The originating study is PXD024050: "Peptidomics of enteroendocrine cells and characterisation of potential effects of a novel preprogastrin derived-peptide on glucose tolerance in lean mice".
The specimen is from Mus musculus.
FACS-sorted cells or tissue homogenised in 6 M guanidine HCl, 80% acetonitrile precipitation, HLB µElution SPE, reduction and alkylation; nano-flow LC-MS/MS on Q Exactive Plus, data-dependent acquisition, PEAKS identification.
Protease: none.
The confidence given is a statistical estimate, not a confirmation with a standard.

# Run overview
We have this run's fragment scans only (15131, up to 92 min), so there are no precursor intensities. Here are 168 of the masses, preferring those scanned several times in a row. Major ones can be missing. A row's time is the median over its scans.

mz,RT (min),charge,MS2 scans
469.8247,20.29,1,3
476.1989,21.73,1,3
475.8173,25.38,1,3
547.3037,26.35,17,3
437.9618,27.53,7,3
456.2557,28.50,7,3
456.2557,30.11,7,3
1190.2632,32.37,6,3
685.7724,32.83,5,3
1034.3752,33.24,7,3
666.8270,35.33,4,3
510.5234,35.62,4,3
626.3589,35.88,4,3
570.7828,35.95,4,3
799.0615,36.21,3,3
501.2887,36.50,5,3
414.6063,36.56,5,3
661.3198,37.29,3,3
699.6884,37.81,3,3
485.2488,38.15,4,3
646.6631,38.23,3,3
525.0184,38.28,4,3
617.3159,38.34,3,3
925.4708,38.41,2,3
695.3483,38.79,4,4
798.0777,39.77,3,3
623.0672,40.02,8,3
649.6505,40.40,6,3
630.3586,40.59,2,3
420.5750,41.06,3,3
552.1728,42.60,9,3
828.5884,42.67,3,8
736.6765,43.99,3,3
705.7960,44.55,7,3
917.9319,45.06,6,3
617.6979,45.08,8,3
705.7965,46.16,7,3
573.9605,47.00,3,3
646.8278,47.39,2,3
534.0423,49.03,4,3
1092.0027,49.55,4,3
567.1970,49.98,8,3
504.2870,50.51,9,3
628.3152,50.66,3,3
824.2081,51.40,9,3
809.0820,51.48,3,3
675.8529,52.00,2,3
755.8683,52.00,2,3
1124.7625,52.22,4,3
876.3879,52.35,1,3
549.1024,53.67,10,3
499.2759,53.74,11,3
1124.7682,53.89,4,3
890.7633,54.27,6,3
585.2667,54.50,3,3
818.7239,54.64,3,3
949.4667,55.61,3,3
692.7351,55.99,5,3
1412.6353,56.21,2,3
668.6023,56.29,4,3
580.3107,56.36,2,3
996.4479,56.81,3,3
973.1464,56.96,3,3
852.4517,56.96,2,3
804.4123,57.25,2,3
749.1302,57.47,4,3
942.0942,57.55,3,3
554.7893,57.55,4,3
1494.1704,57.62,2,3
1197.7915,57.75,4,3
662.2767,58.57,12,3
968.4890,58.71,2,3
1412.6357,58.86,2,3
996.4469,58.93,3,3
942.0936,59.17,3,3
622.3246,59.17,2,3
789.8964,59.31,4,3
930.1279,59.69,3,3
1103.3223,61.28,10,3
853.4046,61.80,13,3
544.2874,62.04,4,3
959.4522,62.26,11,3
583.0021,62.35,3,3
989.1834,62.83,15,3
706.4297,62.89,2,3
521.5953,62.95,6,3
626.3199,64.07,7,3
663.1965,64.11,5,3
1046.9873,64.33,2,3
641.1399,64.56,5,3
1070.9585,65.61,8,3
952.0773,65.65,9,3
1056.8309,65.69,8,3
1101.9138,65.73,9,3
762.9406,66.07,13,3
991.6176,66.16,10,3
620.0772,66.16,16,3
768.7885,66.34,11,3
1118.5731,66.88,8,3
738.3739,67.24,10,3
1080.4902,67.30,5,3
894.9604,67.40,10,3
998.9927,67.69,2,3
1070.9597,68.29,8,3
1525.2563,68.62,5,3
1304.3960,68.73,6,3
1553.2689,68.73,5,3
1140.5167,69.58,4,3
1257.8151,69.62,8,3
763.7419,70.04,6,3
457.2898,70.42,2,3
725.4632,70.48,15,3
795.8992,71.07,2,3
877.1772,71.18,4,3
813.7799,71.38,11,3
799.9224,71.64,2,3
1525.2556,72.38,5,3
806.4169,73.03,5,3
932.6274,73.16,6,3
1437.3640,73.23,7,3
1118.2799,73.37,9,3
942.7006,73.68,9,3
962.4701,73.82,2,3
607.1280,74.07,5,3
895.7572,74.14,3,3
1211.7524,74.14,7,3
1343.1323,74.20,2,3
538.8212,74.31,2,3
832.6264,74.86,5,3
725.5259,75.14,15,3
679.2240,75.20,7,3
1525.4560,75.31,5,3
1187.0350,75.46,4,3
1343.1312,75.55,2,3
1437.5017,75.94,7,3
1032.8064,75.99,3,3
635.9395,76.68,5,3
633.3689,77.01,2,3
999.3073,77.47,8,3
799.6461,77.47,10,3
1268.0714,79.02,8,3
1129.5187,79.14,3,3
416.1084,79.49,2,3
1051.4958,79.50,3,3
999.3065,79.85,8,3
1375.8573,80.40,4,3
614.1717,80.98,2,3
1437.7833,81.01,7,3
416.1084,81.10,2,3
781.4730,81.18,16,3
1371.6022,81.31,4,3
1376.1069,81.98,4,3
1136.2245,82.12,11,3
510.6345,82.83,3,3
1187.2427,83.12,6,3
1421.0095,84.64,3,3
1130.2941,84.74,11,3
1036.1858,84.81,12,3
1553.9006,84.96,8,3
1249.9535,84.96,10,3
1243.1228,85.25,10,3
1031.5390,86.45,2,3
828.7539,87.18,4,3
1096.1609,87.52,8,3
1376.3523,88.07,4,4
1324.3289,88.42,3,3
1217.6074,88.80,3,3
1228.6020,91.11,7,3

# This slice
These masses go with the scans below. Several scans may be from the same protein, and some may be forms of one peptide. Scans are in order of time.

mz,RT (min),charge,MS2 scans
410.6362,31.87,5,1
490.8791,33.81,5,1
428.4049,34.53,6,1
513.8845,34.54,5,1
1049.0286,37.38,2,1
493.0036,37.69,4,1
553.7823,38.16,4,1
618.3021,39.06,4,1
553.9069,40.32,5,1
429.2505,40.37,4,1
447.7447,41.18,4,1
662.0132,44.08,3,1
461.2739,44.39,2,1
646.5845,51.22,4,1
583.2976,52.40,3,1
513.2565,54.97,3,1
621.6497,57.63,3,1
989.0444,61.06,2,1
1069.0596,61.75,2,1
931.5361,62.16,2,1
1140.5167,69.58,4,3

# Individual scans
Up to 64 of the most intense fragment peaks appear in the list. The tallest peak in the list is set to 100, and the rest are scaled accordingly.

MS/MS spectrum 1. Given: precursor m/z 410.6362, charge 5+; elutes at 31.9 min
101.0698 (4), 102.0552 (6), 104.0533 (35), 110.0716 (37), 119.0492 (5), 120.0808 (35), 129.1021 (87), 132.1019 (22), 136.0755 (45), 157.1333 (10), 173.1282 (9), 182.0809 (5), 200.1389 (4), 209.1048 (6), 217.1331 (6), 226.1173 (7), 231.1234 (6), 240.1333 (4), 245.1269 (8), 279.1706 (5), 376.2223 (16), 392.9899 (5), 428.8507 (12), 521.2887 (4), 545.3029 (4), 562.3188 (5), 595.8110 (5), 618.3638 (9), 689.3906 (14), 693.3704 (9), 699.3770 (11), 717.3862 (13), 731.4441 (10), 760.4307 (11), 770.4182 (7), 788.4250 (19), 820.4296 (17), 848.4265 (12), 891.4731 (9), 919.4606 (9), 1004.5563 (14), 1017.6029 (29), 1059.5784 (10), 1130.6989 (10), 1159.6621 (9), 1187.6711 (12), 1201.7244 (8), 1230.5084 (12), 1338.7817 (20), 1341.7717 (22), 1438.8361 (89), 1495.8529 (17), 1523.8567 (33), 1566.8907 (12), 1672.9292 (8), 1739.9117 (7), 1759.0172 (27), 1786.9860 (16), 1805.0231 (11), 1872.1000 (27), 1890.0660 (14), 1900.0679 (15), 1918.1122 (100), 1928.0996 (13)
Shortlist:
1. MSRAKHHAISAKLNKPFL (confident, 99%)
Protein: Calnexin (Canx, P35564)
Fragment annotation:
104.0533	Imm-M
110.0716	Imm-H
120.0808	Imm-F
132.1019	y1+
279.1706	y2+
376.2223	y3+
595.8110	b11++
618.3638	y5+
693.3704	b6-H2O+
731.4441	y6+
820.4296	a7+
848.4265	b7+
891.4731	a8+
919.4606	b8+
1017.6029	y9+
1130.6989	y10+
1201.7244	y11+
1338.7817	y12+
1900.0679	b17-H2O+
1918.1122	y17+

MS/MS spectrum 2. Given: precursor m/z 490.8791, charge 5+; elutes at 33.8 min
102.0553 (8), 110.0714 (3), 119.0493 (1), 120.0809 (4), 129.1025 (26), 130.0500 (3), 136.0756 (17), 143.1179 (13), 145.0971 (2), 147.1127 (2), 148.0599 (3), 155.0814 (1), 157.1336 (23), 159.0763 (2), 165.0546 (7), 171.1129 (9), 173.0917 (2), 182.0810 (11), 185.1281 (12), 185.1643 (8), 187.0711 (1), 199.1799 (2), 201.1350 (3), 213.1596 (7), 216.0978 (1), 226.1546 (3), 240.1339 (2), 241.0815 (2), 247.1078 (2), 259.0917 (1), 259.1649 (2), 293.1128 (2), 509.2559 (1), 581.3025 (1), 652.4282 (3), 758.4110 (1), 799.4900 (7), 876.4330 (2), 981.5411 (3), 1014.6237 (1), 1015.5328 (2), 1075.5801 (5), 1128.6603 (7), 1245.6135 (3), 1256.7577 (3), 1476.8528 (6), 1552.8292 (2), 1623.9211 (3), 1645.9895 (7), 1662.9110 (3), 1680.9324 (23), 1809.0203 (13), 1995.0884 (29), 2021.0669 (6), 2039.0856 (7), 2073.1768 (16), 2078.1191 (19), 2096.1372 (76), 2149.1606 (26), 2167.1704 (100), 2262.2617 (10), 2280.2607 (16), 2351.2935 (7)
Shortlist:
1. VALATGEKGFGYKNSKFHRVIK (confident, 99%)
Protein: Peptidyl-prolyl cis-trans isomerase B (Ppib, P24369)
Fragment annotation:
102.0553	Imm-E
110.0714	Imm-H
120.0809	Imm-F
129.1025	y1-H2O+
136.0756	Imm-Y
143.1179	a2+
145.0971	internal AT-CO
147.1127	y1+
155.0814	internal AT-H2O
157.1336	internal AL-CO
159.0763	internal TG
171.1129	b2+
173.0917	internal AT
185.1281	internal AL
185.1643	internal VI-CO
187.0711	internal GE
213.1596	internal VI
652.4282	y5+
799.4900	y6+
1014.6237	y8+
1075.5801	y19-NH3++
1128.6603	y9+
1256.7577	y10+
1476.8528	y12+
1623.9211	y13+
1662.9110	y14-H2O+
1680.9324	y14+
1809.0203	y15+
1995.0884	y17+
2078.1191	y18-H2O+
2096.1372	y18+
2149.1606	y19-H2O+
2167.1704	y19+
2262.2617	y20-H2O+
2280.2607	y20+
2351.2935	y21+

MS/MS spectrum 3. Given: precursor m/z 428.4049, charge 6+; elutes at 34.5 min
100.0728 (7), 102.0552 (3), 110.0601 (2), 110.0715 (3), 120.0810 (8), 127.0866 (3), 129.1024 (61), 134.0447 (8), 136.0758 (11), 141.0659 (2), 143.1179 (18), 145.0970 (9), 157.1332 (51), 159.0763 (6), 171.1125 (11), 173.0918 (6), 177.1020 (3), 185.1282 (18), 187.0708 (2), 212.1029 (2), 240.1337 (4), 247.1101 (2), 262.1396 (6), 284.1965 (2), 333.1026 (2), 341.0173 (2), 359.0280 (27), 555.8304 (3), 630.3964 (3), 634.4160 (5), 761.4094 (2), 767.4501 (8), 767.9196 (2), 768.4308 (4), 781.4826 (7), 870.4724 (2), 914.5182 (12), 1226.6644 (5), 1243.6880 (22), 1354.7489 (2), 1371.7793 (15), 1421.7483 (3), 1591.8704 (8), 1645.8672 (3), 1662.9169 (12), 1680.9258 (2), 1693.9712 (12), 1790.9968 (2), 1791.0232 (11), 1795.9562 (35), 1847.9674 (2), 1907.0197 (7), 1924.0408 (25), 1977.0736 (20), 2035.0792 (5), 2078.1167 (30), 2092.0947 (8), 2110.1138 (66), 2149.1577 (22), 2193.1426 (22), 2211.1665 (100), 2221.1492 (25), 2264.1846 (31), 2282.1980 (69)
Relative to scan 2, the neutral mass is about 115.03 Da heavier. Recurring here: scan 2's b2+. Shifted by that mass: that scan's y1+ to 262.1396 (y2+ here), y5+ to 767.4501 (y6+ here), y6+ to 914.5182 (y7+ here), y9+ to 1243.6880 (y10+ here), y10+ to 1371.7793 (y11+ here).
Shortlist:
1. VALATGEKGFGYKNSKFHRVIKD (confident, 99%)
Protein: Peptidyl-prolyl cis-trans isomerase B (Ppib, P24369)
Fragment annotation:
102.0552	Imm-E
110.0715	Imm-H
120.0810	Imm-F
134.0447	y1+
136.0758	Imm-Y
141.0659	internal TG-H2O
143.1179	a2+
145.0970	internal AT-CO
157.1332	internal AL-CO
159.0763	internal TG
171.1125	b2+
173.0918	internal AT
185.1282	internal AL
187.0708	internal GE
262.1396	y2+
284.1965	b3+
630.3964	y5+
761.4094	y20+++
767.4501	y6+
767.9196	y12++
914.5182	y7+
1226.6644	y10-NH3+
1243.6880	y10+
1354.7489	y11-NH3+
1371.7793	y11+
1591.8704	y13+
1795.9562	y15+
1907.0197	y16-NH3+
1924.0408	y16+
2035.0792	y17-H2O+
2092.0947	b19+
2110.1138	y18+
2193.1426	y19-H2O+
2211.1665	y19+
2264.1846	y20-H2O+
2282.1980	y20+

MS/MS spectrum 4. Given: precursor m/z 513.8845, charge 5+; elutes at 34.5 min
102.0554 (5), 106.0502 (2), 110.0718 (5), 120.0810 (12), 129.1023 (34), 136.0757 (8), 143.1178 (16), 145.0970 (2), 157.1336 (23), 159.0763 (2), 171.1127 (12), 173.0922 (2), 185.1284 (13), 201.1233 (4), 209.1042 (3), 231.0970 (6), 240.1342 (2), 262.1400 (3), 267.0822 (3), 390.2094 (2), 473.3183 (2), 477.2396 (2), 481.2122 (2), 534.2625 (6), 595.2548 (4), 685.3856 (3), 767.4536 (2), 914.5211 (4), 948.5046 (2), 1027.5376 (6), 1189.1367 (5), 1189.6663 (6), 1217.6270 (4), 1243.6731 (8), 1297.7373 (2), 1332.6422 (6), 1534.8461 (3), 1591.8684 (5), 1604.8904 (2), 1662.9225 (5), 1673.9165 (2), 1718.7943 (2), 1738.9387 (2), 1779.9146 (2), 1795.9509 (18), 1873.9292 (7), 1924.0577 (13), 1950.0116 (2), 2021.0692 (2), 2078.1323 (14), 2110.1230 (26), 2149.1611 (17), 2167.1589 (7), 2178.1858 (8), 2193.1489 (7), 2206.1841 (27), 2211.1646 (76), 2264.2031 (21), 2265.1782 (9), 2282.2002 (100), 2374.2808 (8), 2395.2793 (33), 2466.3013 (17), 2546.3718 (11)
Same neutral mass as scan 3, in a different charge state and at about the same time. Shared peaks include that scan's y7+, y10+, y13+, y15+, y16+, y18+, y19+ and y20+.
Shortlist:
1. VALATGEKGFGYKNSKFHRVIKD (confident, 99%)
Protein: Peptidyl-prolyl cis-trans isomerase B (Ppib, P24369)
Fragment annotation:
102.0554	Imm-E
110.0718	Imm-H
120.0810	Imm-F
136.0757	Imm-Y
143.1178	a2+
145.0970	internal AT-CO
157.1336	internal AL-CO
159.0763	internal TG
171.1127	b2+
173.0922	internal AT
185.1284	internal AL
262.1400	y2+
767.4536	y6+
914.5211	y7+
1189.1367	y21-H2O++
1243.6731	y10+
1534.8461	y12+
1591.8684	y13+
1738.9387	y14+
1795.9509	y15+
1924.0577	y16+
2110.1230	y18+
2193.1489	y19-H2O+
2211.1646	y19+
2264.2031	y20-H2O+
2265.1782	y20-NH3+
2282.2002	y20+
2395.2793	y21+
2466.3013	y22+

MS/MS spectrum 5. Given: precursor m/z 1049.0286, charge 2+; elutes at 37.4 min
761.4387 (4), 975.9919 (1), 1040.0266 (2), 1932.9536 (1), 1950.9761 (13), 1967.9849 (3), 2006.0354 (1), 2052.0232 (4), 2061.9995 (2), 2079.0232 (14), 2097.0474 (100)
Shortlist:
1. AITNTNYGIC(cam)LDSRRSKQ (possible, 60%)
Protein: Colipase (Clps, Q9CQC2), if the peptide is right
Fragment annotation:
761.4387	y6+
975.9919	b17++
1040.0266	precursor-H2O++
1932.9536	b17-H2O+
1950.9761	b17+
2097.0474	precursor+

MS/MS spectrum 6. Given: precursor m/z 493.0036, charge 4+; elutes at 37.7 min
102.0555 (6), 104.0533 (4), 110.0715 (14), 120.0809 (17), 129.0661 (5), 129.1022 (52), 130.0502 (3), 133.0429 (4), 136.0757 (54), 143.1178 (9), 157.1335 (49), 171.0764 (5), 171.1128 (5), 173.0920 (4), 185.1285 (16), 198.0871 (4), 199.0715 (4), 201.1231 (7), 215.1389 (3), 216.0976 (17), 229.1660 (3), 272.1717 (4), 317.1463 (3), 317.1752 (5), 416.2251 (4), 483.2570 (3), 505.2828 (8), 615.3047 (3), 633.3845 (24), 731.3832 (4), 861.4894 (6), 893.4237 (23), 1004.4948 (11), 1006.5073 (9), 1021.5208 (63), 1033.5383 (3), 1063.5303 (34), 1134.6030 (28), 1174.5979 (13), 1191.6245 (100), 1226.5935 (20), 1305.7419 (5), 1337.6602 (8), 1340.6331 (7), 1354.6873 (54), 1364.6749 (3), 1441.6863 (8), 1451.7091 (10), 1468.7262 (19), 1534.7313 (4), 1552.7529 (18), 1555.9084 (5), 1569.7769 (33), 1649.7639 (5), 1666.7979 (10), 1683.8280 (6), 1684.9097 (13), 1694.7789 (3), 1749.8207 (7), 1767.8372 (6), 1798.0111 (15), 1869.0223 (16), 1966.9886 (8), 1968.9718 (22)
Shortlist:
1. AITNTNYGIC(cam)LDSRRSK (confident, 99%)
Protein: Colipase (Clps, Q9CQC2)
Fragment annotation:
129.1022	y1-H2O+
133.0429	Imm-C(cam)
136.0757	Imm-Y
143.1178	internal GI-CO
157.1335	a2+
171.1128	internal GI
185.1285	b2+
198.0871	internal TN-H2O
215.1389	internal IT
216.0976	internal TN
317.1463	internal TNT
483.2570	b5-H2O+
615.3047	b6+
633.3845	y5+
731.3832	y6-NH3+
861.4894	y7+
1004.4948	y8-NH3+
1021.5208	y8+
1134.6030	y9+
1174.5979	y10-NH3+
1191.6245	y10+
1337.6602	y11-NH3+
1354.6873	y11+
1451.7091	y12-NH3+
1468.7262	y12+
1552.7529	y13-NH3+
1569.7769	y13+
1666.7979	y14-NH3+
1683.8280	y14+
1767.8372	y15-NH3+

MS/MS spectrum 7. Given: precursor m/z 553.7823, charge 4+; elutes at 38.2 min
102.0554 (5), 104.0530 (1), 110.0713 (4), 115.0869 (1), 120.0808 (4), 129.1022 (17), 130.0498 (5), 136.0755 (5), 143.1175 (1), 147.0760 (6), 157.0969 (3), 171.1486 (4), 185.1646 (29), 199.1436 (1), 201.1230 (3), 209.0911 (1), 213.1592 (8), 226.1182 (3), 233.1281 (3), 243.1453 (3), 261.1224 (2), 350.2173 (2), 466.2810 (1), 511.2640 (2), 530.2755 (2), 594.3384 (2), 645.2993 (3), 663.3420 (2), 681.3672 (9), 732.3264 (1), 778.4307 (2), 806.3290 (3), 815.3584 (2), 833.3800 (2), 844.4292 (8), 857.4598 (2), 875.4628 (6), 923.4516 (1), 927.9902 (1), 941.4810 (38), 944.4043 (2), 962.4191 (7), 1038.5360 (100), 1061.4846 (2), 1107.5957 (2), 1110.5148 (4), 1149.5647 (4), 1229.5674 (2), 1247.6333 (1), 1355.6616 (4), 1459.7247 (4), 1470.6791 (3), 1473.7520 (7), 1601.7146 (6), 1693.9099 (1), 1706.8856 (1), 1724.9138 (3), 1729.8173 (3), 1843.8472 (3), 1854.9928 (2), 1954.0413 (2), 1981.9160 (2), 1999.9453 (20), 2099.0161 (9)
Shortlist:
1. IVGVNKMDSTEPPYSQKRY (confident, 99%)
Protein: Elongation factor 1-alpha 1 (Eef1a1, P10126)
Fragment annotation:
102.0554	Imm-E
104.0530	Imm-M
129.1022	internal VG-CO
136.0755	Imm-Y
157.0969	internal VG
185.1646	a2+
213.1592	b2+
233.1281	internal PY-CO
243.1453	internal NK
261.1224	internal PY
466.2810	y3+
511.2640	y8-NH3++
594.3384	y4+
681.3672	y5+
844.4292	y6+
857.4598	b8+
941.4810	y7+
1038.5360	y8+
1149.5647	y9-H2O+
1355.6616	y11+
1470.6791	y12+
1601.7146	y13+
1729.8173	y14+
1843.8472	y15+
1981.9160	y17-H2O+
1999.9453	y17+
2099.0161	y18+

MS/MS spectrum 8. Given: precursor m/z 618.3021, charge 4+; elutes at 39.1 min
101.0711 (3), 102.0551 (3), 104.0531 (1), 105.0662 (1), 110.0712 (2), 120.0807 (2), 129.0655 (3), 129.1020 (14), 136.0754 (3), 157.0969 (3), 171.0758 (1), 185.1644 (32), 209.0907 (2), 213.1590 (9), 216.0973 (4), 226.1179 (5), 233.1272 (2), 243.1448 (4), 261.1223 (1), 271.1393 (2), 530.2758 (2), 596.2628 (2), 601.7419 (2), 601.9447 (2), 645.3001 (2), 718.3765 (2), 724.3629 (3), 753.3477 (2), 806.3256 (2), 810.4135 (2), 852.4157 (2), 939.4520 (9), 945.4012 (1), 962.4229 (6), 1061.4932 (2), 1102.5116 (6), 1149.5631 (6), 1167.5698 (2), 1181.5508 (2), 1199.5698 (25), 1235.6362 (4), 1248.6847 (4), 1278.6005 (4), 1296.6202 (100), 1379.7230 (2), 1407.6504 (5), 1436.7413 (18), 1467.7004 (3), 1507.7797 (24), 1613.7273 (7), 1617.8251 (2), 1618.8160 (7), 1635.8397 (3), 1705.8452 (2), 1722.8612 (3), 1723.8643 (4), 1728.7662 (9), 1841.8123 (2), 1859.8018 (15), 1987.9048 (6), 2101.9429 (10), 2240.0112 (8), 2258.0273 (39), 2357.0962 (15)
Compared with scan 7, this peptide measures about 258.08 Da heavier. The peaks in common include scan 7's b2+. Shifted by that mass: that scan's y3+ to 724.3629 (y5+ here), y4+ to 852.4157 (y6+ here), y5+ to 939.4520 (y7+ here), y6+ to 1102.5116 (y8+ here), y7+ to 1199.5698 (y9+ here).
Shortlist:
1. IVGVNKMDSTEPPYSQKRYEE (confident, 99%)
Protein: Elongation factor 1-alpha 1 (Eef1a1, P10126)
Fragment annotation:
101.0711	Imm-Q
102.0551	Imm-E
104.0531	Imm-M
129.1020	internal VG-CO
136.0754	Imm-Y
157.0969	internal VG
185.1644	a2+
213.1590	b2+
216.0973	internal SQ
233.1272	internal PY-CO
243.1448	internal NK
261.1223	internal PY
271.1393	internal GVN
596.2628	y4+
724.3629	y5+
753.3477	y19+++
852.4157	y6+
939.4520	y7+
1102.5116	y8+
1181.5508	y9-H2O+
1199.5698	y9+
1278.6005	y10-H2O+
1296.6202	y10+
1407.6504	y11-H2O+
1613.7273	y13+
1728.7662	y14+
1841.8123	y15-H2O+
1859.8018	y15+
1987.9048	y16+
2101.9429	y17+
2240.0112	y19-H2O+
2258.0273	y19+
2357.0962	y20+

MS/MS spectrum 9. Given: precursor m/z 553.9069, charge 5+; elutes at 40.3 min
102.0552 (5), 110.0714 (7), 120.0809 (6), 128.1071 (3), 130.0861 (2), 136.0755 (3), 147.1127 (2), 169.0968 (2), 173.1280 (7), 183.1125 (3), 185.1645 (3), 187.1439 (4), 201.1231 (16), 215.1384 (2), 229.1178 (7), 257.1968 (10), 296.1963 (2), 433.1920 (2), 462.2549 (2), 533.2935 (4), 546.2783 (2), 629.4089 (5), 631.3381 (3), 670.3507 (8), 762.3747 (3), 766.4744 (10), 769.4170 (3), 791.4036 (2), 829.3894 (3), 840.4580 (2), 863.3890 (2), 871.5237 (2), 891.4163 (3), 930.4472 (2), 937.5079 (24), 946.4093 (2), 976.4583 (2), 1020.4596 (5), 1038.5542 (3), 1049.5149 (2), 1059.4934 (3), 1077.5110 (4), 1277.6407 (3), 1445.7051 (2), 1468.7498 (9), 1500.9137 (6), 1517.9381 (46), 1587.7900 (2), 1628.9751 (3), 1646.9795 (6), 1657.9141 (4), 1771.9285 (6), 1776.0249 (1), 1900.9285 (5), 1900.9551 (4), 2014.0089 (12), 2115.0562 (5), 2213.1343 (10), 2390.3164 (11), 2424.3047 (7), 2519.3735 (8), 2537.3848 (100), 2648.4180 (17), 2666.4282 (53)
Shortlist:
1. VEFTREVEEEPGLRSLKHNKRVL (probable, 90%)
Protein: Hypoxia up-regulated protein 1 (Hyou1, Q9JKR6)
Fragment annotation:
102.0552	Imm-E
110.0714	Imm-H
120.0809	Imm-F
201.1231	a2+
229.1178	b2+
629.4089	y5+
762.3747	b6+
766.4744	y6+
1500.9137	y13-NH3+
1517.9381	y13+
1628.9751	y14-H2O+
1646.9795	y14+
1776.0249	y15+
2390.3164	y20+
2519.3735	y21-H2O+
2537.3848	y21+
2648.4180	y22-H2O+
2666.4282	y22+

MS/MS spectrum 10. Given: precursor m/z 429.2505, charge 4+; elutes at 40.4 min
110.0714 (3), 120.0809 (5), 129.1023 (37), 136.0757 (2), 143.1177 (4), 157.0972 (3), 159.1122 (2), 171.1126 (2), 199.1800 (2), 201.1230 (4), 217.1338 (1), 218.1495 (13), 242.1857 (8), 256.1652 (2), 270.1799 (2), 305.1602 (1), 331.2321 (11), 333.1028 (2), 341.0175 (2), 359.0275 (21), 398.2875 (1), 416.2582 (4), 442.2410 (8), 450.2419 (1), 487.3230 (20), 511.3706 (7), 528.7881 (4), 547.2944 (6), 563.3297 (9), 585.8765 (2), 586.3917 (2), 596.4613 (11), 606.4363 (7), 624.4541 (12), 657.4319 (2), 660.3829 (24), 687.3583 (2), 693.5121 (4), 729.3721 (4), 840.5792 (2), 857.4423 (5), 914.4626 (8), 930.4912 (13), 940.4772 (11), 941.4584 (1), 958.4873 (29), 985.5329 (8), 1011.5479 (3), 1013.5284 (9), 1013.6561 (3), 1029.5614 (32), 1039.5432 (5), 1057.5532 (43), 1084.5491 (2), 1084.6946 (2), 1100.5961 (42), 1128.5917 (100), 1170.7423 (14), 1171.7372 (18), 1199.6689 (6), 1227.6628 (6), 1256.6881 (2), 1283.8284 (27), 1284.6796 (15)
Shortlist:
1. AVRDMRQTVAVGVIKA (confident, 99%)
Protein: Elongation factor 1-alpha 1 (Eef1a1, P10126)
Fragment annotation:
129.1023	internal VG-CO
143.1177	a2+
157.0972	internal VG
171.1126	b2+
201.1230	y2-NH3+
218.1495	y2+
242.1857	internal IK
256.1652	internal VGV
270.1799	internal VAV
331.2321	y3+
442.2410	b4+
487.3230	y5+
586.3917	y6+
657.4319	y7+
729.3721	b6+
857.4423	b7+
930.4912	a8+
940.4772	b8-H2O+
941.4584	b8-NH3+
958.4873	b8+
1029.5614	a9+
1039.5432	b9-H2O+
1057.5532	b9+
1100.5961	a10+
1128.5917	b10+
1199.6689	a11+
1227.6628	b11+
1256.6881	a12+
1284.6796	b12+

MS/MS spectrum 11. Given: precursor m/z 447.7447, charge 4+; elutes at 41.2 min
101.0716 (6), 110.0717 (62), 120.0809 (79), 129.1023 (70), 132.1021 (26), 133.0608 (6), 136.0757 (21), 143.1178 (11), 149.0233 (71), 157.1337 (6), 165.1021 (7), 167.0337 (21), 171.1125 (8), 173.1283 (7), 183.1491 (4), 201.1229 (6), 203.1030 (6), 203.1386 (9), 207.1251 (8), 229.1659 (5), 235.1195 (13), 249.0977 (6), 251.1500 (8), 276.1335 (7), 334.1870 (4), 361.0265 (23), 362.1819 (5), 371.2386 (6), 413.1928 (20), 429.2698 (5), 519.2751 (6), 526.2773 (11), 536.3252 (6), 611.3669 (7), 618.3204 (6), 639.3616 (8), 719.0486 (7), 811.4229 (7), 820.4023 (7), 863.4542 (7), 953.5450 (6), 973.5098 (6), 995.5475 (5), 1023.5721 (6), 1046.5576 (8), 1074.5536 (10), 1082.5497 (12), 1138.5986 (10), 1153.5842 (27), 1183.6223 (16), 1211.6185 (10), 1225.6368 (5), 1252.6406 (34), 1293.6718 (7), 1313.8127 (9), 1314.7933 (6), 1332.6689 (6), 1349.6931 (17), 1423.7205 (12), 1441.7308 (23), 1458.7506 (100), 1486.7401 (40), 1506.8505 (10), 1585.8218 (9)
Shortlist:
1. FQHLLGKQADNPHVAL (confident, 99%)
Protein: Hypoxia up-regulated protein 1 (Hyou1, Q9JKR6)
Fragment annotation:
101.0716	Imm-Q
110.0717	Imm-H
120.0809	Imm-F
132.1021	y1+
203.1386	y2+
276.1335	b2+
334.1870	internal PHV
413.1928	b3+
526.2773	b4+
611.3669	a5+
639.3616	b5+
1023.5721	b9+
1138.5986	b10+
1252.6406	b11+
1332.6689	b12-NH3+
1349.6931	b12+
1458.7506	a13+
1486.7401	b13+
1585.8218	b14+

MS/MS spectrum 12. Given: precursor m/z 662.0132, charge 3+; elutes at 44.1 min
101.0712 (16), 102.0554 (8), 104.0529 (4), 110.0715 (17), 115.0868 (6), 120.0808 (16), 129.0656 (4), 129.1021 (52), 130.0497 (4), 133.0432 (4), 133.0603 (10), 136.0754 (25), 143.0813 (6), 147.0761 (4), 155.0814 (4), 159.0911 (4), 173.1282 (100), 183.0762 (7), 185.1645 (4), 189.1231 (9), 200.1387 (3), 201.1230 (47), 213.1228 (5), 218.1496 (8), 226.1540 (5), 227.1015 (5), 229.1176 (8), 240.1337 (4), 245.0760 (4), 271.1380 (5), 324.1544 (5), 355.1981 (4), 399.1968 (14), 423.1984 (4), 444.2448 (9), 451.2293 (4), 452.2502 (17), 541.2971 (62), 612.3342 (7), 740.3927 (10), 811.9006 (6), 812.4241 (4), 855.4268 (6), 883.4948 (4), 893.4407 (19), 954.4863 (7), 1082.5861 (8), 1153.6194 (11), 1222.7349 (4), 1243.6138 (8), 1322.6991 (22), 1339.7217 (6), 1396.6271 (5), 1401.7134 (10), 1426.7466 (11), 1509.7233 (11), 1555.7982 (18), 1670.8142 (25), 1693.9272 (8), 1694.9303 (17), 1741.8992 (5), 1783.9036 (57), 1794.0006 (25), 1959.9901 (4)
Shortlist:
1. TVLDESSVAKVDGAAPPEKA (confident, 99%)
Protein: All-trans-retinol dehydrogenase [NAD(+)] ADH7 (Adh7, Q64437)
Fragment annotation:
101.0712	internal GA-CO
102.0554	Imm-E
115.0868	internal AA-CO
129.0656	internal GA
143.0813	internal AA
173.1282	a2+
200.1387	y2-H2O+
201.1230	b2+
218.1496	y2+
227.1015	internal PE
229.1176	internal LD
240.1337	internal AAP
245.0760	internal DE
324.1544	internal PPE
355.1981	internal PEK
444.2448	y4+
452.2502	internal PPEK
541.2971	y5+
612.3342	y6+
740.3927	y8+
855.4268	y9+
954.4863	y10+
1082.5861	y11+
1153.6194	y12+
1322.6991	y14-NH3+
1339.7217	y14+
1426.7466	y15+
1555.7982	y16+
1670.8142	y17+
1783.9036	y18+

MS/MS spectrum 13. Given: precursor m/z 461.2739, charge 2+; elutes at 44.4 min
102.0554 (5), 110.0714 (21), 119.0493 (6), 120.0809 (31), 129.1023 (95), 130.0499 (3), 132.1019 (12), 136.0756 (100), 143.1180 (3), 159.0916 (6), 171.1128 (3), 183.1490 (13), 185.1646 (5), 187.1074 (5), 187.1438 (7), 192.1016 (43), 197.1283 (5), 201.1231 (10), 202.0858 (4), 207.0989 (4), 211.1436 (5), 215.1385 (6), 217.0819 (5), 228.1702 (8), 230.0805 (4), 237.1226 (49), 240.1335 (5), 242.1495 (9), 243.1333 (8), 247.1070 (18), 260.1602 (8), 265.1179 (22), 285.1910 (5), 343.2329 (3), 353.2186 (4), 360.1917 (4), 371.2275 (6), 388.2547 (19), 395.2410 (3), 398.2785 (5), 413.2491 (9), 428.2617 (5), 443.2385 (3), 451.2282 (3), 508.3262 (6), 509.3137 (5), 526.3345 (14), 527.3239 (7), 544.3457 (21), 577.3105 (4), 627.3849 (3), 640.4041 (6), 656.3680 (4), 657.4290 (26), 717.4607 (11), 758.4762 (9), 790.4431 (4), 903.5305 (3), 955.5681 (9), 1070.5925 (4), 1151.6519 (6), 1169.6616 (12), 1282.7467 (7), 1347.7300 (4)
Shortlist:
1. YTLGVKQL (probable, 95%)
Protein: Elongation factor 1-alpha 1 (Eef1a1, P10126) (or a close relative)
Fragment annotation:
132.1019	y1+
136.0756	Imm-Y
143.1180	internal LG-CO
171.1128	internal LG
187.1438	internal TL-CO
197.1283	internal TL-H2O
215.1385	internal TL
228.1702	internal VK
237.1226	a2+
242.1495	y2-H2O+
243.1333	y2-NH3+
247.1070	b2-H2O+
260.1602	y2+
265.1179	b2+
285.1910	internal GVK
360.1917	b3-H2O+
371.2275	y3-NH3+
388.2547	y3+
398.2785	internal LGVK
413.2491	internal GVKQ
527.3239	y5-NH3+
544.3457	y5+
640.4041	y6-NH3+
657.4290	y6+
758.4762	y7+
790.4431	b7+

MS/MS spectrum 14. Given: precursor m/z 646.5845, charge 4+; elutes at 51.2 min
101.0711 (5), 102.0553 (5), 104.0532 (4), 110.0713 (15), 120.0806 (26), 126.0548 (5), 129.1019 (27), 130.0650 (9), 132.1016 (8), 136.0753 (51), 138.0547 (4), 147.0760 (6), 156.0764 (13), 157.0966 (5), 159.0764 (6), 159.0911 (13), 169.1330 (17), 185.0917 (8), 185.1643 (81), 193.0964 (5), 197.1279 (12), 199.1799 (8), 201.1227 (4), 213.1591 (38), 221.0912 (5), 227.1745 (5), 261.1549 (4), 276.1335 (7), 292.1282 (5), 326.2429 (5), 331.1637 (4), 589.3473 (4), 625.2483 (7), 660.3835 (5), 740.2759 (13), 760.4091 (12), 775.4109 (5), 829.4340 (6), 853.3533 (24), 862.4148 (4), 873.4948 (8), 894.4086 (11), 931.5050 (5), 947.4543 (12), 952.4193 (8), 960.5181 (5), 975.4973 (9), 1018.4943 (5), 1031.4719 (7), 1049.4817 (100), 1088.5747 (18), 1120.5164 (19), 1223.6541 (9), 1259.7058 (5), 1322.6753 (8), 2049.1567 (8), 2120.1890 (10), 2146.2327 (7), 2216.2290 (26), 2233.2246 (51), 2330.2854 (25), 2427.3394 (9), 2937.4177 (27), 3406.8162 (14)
Shortlist:
1. VIILNHPGQISAGYAPVLDC(cam)HTAH (probable, 90%)
Protein: Elongation factor 1-alpha 1 (Eef1a1, P10126)
Fragment annotation:
101.0711	Imm-Q
110.0713	Imm-H
136.0753	Imm-Y
156.0764	y1+
159.0764	internal SA
169.1330	internal PV-CO
185.1643	a2+
193.0964	internal GY-CO
197.1279	internal PV
199.1799	internal II-CO
201.1227	internal IS
213.1591	b2+
221.0912	internal GY
227.1745	internal II
292.1282	internal AGY
326.2429	b3+
625.2483	y5+
740.2759	y6+
853.3533	y7+
947.4543	y18++
952.4193	y8+
1031.4719	y9-H2O+
1049.4817	y9+
1120.5164	y10+

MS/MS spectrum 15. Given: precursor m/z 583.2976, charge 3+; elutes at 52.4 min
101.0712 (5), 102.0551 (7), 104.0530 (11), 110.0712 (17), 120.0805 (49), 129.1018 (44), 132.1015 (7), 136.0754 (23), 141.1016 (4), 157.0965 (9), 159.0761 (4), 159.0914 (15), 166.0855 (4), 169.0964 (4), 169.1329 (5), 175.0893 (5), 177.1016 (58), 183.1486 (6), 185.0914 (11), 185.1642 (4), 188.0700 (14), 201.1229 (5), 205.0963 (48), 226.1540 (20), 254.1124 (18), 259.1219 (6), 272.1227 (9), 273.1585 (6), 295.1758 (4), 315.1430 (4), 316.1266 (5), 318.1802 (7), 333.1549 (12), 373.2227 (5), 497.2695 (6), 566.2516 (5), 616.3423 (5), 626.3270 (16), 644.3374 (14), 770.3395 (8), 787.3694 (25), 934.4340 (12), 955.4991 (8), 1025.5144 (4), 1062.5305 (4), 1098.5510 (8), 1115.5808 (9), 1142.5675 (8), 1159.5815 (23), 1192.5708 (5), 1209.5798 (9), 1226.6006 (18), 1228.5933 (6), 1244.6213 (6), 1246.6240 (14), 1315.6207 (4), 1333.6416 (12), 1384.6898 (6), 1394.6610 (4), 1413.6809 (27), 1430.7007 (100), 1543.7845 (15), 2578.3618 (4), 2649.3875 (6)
Shortlist:
1. GFIPSSPKFPKDNQW (confident, 99%)
Protein: Proline rich, lacrimal 1 (Prol1, E9PYQ4)
Fragment annotation:
101.0712	Imm-Q
120.0805	Imm-F
157.0965	internal PS-CO
159.0914	Imm-W
177.1016	a2+
185.0914	internal PS
205.0963	b2+
226.1540	internal PK
254.1124	internal PSS-H2O
272.1227	internal PSS
315.1430	y2-H2O+
316.1266	y2-NH3+
318.1802	b3+
333.1549	y2+
373.2227	internal PKF
497.2695	internal PSSPK
644.3374	internal PSSPKF
770.3395	y6-NH3+
787.3694	y6+
934.4340	y7+
1062.5305	y8+
1142.5675	y9-NH3+
1159.5815	y9+
1228.5933	y10-H2O+
1246.6240	y10+
1333.6416	y11+
1413.6809	y12-NH3+
1430.7007	y12+
1543.7845	b14+

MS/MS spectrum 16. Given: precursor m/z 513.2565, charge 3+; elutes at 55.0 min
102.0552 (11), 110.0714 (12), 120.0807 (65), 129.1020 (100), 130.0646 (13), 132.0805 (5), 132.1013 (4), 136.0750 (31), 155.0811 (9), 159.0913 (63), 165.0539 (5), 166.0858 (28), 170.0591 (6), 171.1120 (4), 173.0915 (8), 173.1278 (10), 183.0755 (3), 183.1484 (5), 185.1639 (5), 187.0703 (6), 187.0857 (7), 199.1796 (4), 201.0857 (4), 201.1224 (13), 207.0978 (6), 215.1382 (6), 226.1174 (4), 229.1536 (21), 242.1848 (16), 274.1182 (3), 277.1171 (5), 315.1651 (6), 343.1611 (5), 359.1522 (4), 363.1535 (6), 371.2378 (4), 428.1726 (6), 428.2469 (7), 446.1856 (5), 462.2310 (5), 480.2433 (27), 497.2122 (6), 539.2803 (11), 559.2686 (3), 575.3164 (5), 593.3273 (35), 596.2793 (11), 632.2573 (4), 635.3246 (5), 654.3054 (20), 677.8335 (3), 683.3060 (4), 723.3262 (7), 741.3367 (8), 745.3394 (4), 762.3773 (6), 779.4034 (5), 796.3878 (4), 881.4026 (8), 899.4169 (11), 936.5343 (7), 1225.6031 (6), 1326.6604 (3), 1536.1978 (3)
Shortlist:
1. EALKDDSWLKGEF (probable, 90%)
Protein: Malate dehydrogenase, cytoplasmic (Mdh1, P14152)
Fragment annotation:
102.0552	a1+
120.0807	Imm-F
159.0913	Imm-W
166.0858	y1+
173.0915	a2+
183.0755	b2-H2O+
187.0703	internal GE
201.0857	b2+
242.1848	internal LK
274.1182	internal SW
277.1171	y2-H2O+
315.1651	internal KGE
359.1522	internal KDD
428.2469	internal ALKD
446.1856	internal KDDS
462.2310	y4-H2O+
480.2433	y4+
539.2803	b5-H2O+
575.3164	y5-H2O+
593.3273	y5+
654.3054	b6-H2O+
677.8335	b12-H2O++
741.3367	b7-H2O+
762.3773	y6-NH3+
779.4034	y6+

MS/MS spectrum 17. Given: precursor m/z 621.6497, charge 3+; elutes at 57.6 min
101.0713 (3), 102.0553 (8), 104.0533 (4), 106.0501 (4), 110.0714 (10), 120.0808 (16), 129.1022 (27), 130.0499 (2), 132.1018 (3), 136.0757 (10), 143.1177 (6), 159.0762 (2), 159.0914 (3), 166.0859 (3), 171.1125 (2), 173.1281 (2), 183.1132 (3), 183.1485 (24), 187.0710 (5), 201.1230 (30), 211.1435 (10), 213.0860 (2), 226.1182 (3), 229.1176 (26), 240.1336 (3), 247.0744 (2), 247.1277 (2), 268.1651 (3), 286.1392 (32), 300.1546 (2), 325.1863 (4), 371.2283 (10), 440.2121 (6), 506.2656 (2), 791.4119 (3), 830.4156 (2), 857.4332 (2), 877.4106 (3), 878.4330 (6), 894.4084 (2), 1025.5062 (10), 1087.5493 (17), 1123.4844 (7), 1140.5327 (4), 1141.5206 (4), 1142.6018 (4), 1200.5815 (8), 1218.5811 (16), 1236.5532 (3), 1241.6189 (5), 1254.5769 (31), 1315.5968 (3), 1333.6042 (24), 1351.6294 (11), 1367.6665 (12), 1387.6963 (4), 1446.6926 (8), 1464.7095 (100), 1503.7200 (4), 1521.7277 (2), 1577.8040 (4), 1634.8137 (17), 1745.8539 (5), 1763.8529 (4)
Shortlist:
1. VEGLPINDFSREKMDL (confident, 99%)
Protein: Malate dehydrogenase, cytoplasmic (Mdh1, P14152)
Fragment annotation:
102.0553	Imm-E
104.0533	Imm-M
120.0808	Imm-F
132.1018	y1+
143.1177	internal GL-CO
159.0762	internal EG-CO
171.1125	internal GL
183.1485	internal LP-CO
187.0710	internal EG
201.1230	a2+
211.1435	internal LP
229.1176	b2+
247.0744	internal MD
247.1277	y2+
268.1651	internal GLP
286.1392	b3+
300.1546	internal EGL
325.1863	internal PIN
440.2121	internal PIND
506.2656	y4+
791.4119	y6+
878.4330	y7+
1025.5062	y8+
1140.5327	y9+
1236.5532	y10-H2O+
1254.5769	y10+
1367.6665	y11+
1446.6926	y12-H2O+
1464.7095	y12+
1577.8040	y13+
1634.8137	y14+
1745.8539	y15-H2O+
1763.8529	y15+

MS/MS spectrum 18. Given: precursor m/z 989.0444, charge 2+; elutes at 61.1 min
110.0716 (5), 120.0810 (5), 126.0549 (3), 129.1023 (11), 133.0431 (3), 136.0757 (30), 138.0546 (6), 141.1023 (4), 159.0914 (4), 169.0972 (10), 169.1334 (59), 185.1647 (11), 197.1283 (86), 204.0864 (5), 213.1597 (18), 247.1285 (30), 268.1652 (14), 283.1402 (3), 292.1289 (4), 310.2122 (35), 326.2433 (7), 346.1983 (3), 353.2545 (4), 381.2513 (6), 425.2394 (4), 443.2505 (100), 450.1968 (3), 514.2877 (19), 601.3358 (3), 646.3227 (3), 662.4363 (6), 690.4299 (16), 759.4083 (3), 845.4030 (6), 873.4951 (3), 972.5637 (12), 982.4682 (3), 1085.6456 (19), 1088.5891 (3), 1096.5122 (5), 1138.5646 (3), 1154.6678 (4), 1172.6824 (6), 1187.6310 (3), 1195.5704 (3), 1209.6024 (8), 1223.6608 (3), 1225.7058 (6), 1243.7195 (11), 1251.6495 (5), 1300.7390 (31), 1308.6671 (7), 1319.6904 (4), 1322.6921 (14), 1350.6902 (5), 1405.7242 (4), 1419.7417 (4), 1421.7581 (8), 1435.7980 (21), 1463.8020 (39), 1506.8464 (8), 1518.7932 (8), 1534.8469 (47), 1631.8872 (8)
Relative to scan 14, this peptide measures about 606.23 Da lighter. The peaks in common include that scan's b2+ and b3+. Shifted by that mass: scan 14's y9+ to 443.2505 (y4+ here), y10+ to 514.2877 (y5+ here).
Shortlist:
1. VIILNHPGQISAGYAPVLD (confident, 99%)
Protein: Elongation factor 1-alpha 1 (Eef1a1, P10126)
Fragment annotation:
110.0716	Imm-H
136.0757	Imm-Y
141.1023	internal AP-CO
169.0972	internal AP
169.1334	internal PV-CO
185.1647	a2+
197.1283	internal PV
213.1597	b2+
247.1285	y2+
268.1652	internal APV
283.1402	internal PGQ
292.1289	internal AGY
310.2122	internal PVL
326.2433	b3+
346.1983	y3+
381.2513	internal APVL
425.2394	y4-H2O+
443.2505	y4+
514.2877	y5+
662.4363	a6+
690.4299	b6+
759.4083	b15-NH3++
972.5637	b9+
1085.6456	b10+
1154.6678	b11-H2O+
1172.6824	b11+
1225.7058	b12-H2O+
1243.7195	b12+
1300.7390	b13+
1435.7980	a14+
1463.8020	b14+
1506.8464	a15+
1534.8469	b15+
1631.8872	b16+

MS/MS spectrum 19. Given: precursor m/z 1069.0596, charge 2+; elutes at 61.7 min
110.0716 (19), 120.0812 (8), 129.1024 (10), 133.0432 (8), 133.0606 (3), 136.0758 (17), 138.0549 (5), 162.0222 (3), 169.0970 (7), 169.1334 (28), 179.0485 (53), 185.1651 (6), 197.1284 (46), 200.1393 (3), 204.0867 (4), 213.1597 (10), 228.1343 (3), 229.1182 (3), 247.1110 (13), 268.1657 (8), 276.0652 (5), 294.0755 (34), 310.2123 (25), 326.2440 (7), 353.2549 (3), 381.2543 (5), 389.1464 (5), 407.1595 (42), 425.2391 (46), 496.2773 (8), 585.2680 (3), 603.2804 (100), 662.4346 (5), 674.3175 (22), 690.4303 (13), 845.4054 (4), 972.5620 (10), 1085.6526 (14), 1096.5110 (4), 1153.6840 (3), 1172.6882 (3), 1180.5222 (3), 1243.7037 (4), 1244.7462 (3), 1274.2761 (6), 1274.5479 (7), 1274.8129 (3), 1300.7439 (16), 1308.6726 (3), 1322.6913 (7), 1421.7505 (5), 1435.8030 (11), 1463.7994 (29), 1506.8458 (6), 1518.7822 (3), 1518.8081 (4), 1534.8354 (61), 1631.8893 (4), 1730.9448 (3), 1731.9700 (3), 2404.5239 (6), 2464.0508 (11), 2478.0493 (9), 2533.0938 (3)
Relative to scan 18, the neutral mass is about 160.03 Da heavier. Recurring here: scan 18's b6+, b9+, b10+, b11+, b13+, b14+, b15+ and b16+. Shifted by that mass: that scan's y2+ to 407.1595 (y3+ here), y4+ to 603.2804 (y5+ here), y5+ to 674.3175 (y6+ here).
Shortlist:
1. VIILNHPGQISAGYAPVLDC(cam) (confident, 99%)
Protein: Elongation factor 1-alpha 1 (Eef1a1, P10126)
Fragment annotation:
110.0716	Imm-H
133.0432	Imm-C(cam)
136.0758	Imm-Y
169.0970	internal AP
169.1334	internal PV-CO
179.0485	y1+
185.1651	a2+
197.1284	internal PV
200.1393	internal LN-CO
213.1597	b2+
228.1343	internal LN
229.1182	internal LD
268.1657	internal APV
276.0652	y2-H2O+
294.0755	y2+
310.2123	internal PVL
326.2440	b3+
389.1464	y3-H2O+
407.1595	y3+
425.2391	internal PVLD
585.2680	y5-H2O+
603.2804	y5+
662.4346	a6+
674.3175	y6+
690.4303	b6+
972.5620	b9+
1085.6526	b10+
1172.6882	b11+
1300.7439	b13+
1435.8030	a14+
1463.7994	b14+
1506.8458	a15+
1534.8354	b15+
1631.8893	b16+
1730.9448	b17+

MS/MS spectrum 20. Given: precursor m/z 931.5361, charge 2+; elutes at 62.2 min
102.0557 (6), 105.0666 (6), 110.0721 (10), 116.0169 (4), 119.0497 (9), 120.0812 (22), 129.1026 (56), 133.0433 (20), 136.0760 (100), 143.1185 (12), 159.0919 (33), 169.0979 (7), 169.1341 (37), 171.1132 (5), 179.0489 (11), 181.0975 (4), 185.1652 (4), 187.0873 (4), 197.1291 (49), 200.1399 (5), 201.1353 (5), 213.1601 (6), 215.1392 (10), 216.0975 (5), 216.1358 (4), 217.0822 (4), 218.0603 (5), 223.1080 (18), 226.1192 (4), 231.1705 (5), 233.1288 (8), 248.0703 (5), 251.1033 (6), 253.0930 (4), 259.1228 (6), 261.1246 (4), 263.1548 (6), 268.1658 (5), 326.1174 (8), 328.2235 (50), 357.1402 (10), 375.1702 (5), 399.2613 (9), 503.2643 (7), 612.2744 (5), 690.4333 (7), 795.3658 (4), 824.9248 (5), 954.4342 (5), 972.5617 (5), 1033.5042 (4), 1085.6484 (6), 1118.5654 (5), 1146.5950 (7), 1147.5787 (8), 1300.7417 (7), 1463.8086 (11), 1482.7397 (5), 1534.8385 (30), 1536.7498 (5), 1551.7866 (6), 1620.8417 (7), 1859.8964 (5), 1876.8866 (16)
Against scan 18, this peptide measures about 115.02 Da lighter. Recurring here: that scan's b2+, b6+, b9+, b10+, b13+, b14+ and b15+. Shifted by that mass: that scan's y5+ to 399.2613 (y4+ here).
Shortlist:
1. VIILNHPGQISAGYAPVL (probable, 90%)
Protein: Elongation factor 1-alpha 1 (Eef1a1, P10126)
Fragment annotation:
110.0721	Imm-H
136.0760	Imm-Y
185.1652	a2+
213.1601	b2+
216.0975	internal SAG
231.1705	y2+
268.1658	internal APV
328.2235	y3+
399.2613	y4+
690.4333	b6+
972.5617	b9+
1085.6484	b10+
1300.7417	b13+
1463.8086	b14+
1534.8385	b15+

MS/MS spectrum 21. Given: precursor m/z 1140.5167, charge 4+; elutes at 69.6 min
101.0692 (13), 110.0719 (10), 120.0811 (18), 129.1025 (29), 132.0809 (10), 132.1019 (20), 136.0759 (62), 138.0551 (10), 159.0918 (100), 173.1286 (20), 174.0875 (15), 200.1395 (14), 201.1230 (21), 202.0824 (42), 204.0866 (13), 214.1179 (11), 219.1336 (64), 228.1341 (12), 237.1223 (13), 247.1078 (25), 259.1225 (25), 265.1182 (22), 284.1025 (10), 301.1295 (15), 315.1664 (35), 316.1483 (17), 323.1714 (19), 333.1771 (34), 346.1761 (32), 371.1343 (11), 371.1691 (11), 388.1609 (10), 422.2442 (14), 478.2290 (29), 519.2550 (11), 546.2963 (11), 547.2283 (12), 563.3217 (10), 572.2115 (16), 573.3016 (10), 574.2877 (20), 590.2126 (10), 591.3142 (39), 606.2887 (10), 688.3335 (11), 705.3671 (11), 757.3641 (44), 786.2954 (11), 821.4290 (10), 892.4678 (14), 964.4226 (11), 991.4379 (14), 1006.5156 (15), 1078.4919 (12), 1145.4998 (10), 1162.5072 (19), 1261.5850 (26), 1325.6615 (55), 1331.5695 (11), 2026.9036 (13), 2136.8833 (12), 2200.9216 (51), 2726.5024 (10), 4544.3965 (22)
Shortlist: unassigned

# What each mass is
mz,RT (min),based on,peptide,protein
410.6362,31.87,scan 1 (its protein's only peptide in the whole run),MSRAKHHAISAKLNKPFL,Canx (rests on one peptide)
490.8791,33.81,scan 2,VALATGEKGFGYKNSKFHRVIK,Ppib
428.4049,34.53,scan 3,VALATGEKGFGYKNSKFHRVIKD,Ppib
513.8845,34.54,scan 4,VALATGEKGFGYKNSKFHRVIKD,Ppib
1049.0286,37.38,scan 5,AITNTNYGIC(cam)LDSRRSKQ (uncertain),"Clps, if the peptide is right"
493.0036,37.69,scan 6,AITNTNYGIC(cam)LDSRRSK,Clps
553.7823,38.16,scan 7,IVGVNKMDSTEPPYSQKRY,Eef1a1
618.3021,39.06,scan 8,IVGVNKMDSTEPPYSQKRYEE,Eef1a1
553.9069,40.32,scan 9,VEFTREVEEEPGLRSLKHNKRVL,Hyou1
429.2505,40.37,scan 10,AVRDMRQTVAVGVIKA,Eef1a1
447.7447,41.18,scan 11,FQHLLGKQADNPHVAL,Hyou1
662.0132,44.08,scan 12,TVLDESSVAKVDGAAPPEKA,Adh7
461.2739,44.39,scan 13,YTLGVKQL,Eef1a1 (or a close relative)
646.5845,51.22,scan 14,VIILNHPGQISAGYAPVLDC(cam)HTAH,Eef1a1
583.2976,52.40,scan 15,GFIPSSPKFPKDNQW,Prol1
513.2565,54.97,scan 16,EALKDDSWLKGEF,Mdh1
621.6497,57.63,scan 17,VEGLPINDFSREKMDL,Mdh1
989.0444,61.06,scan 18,VIILNHPGQISAGYAPVLD,Eef1a1
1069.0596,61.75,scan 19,VIILNHPGQISAGYAPVLDC(cam),Eef1a1
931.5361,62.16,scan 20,VIILNHPGQISAGYAPVL,Eef1a1
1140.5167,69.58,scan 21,unlabelled,-

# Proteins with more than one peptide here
- Scans 2, 3 and 4: 2 peptides of Peptidyl-prolyl cis-trans isomerase B (Ppib, P24369). These scans cover residues 77-99 of its 216 residues.
- Scans 7, 8, 10, 13, 14, 18, 19 and 20: 8 peptides of Elongation factor 1-alpha 1 (Eef1a1, P10126). These scans cover residues 141-169, 344-367 and 425-440 of its 462 residues. 1 of the peptides could also come from a close relative.
- Scans 9 and 11: 2 peptides of Hypoxia up-regulated protein 1 (Hyou1, Q9JKR6). These scans cover residues 100-115 and 447-469 of its 999 residues.
- Scans 16 and 17: 2 peptides of Malate dehydrogenase, cytoplasmic (Mdh1, P14152). These scans cover residues 211-223 and 300-315 of its 334 residues.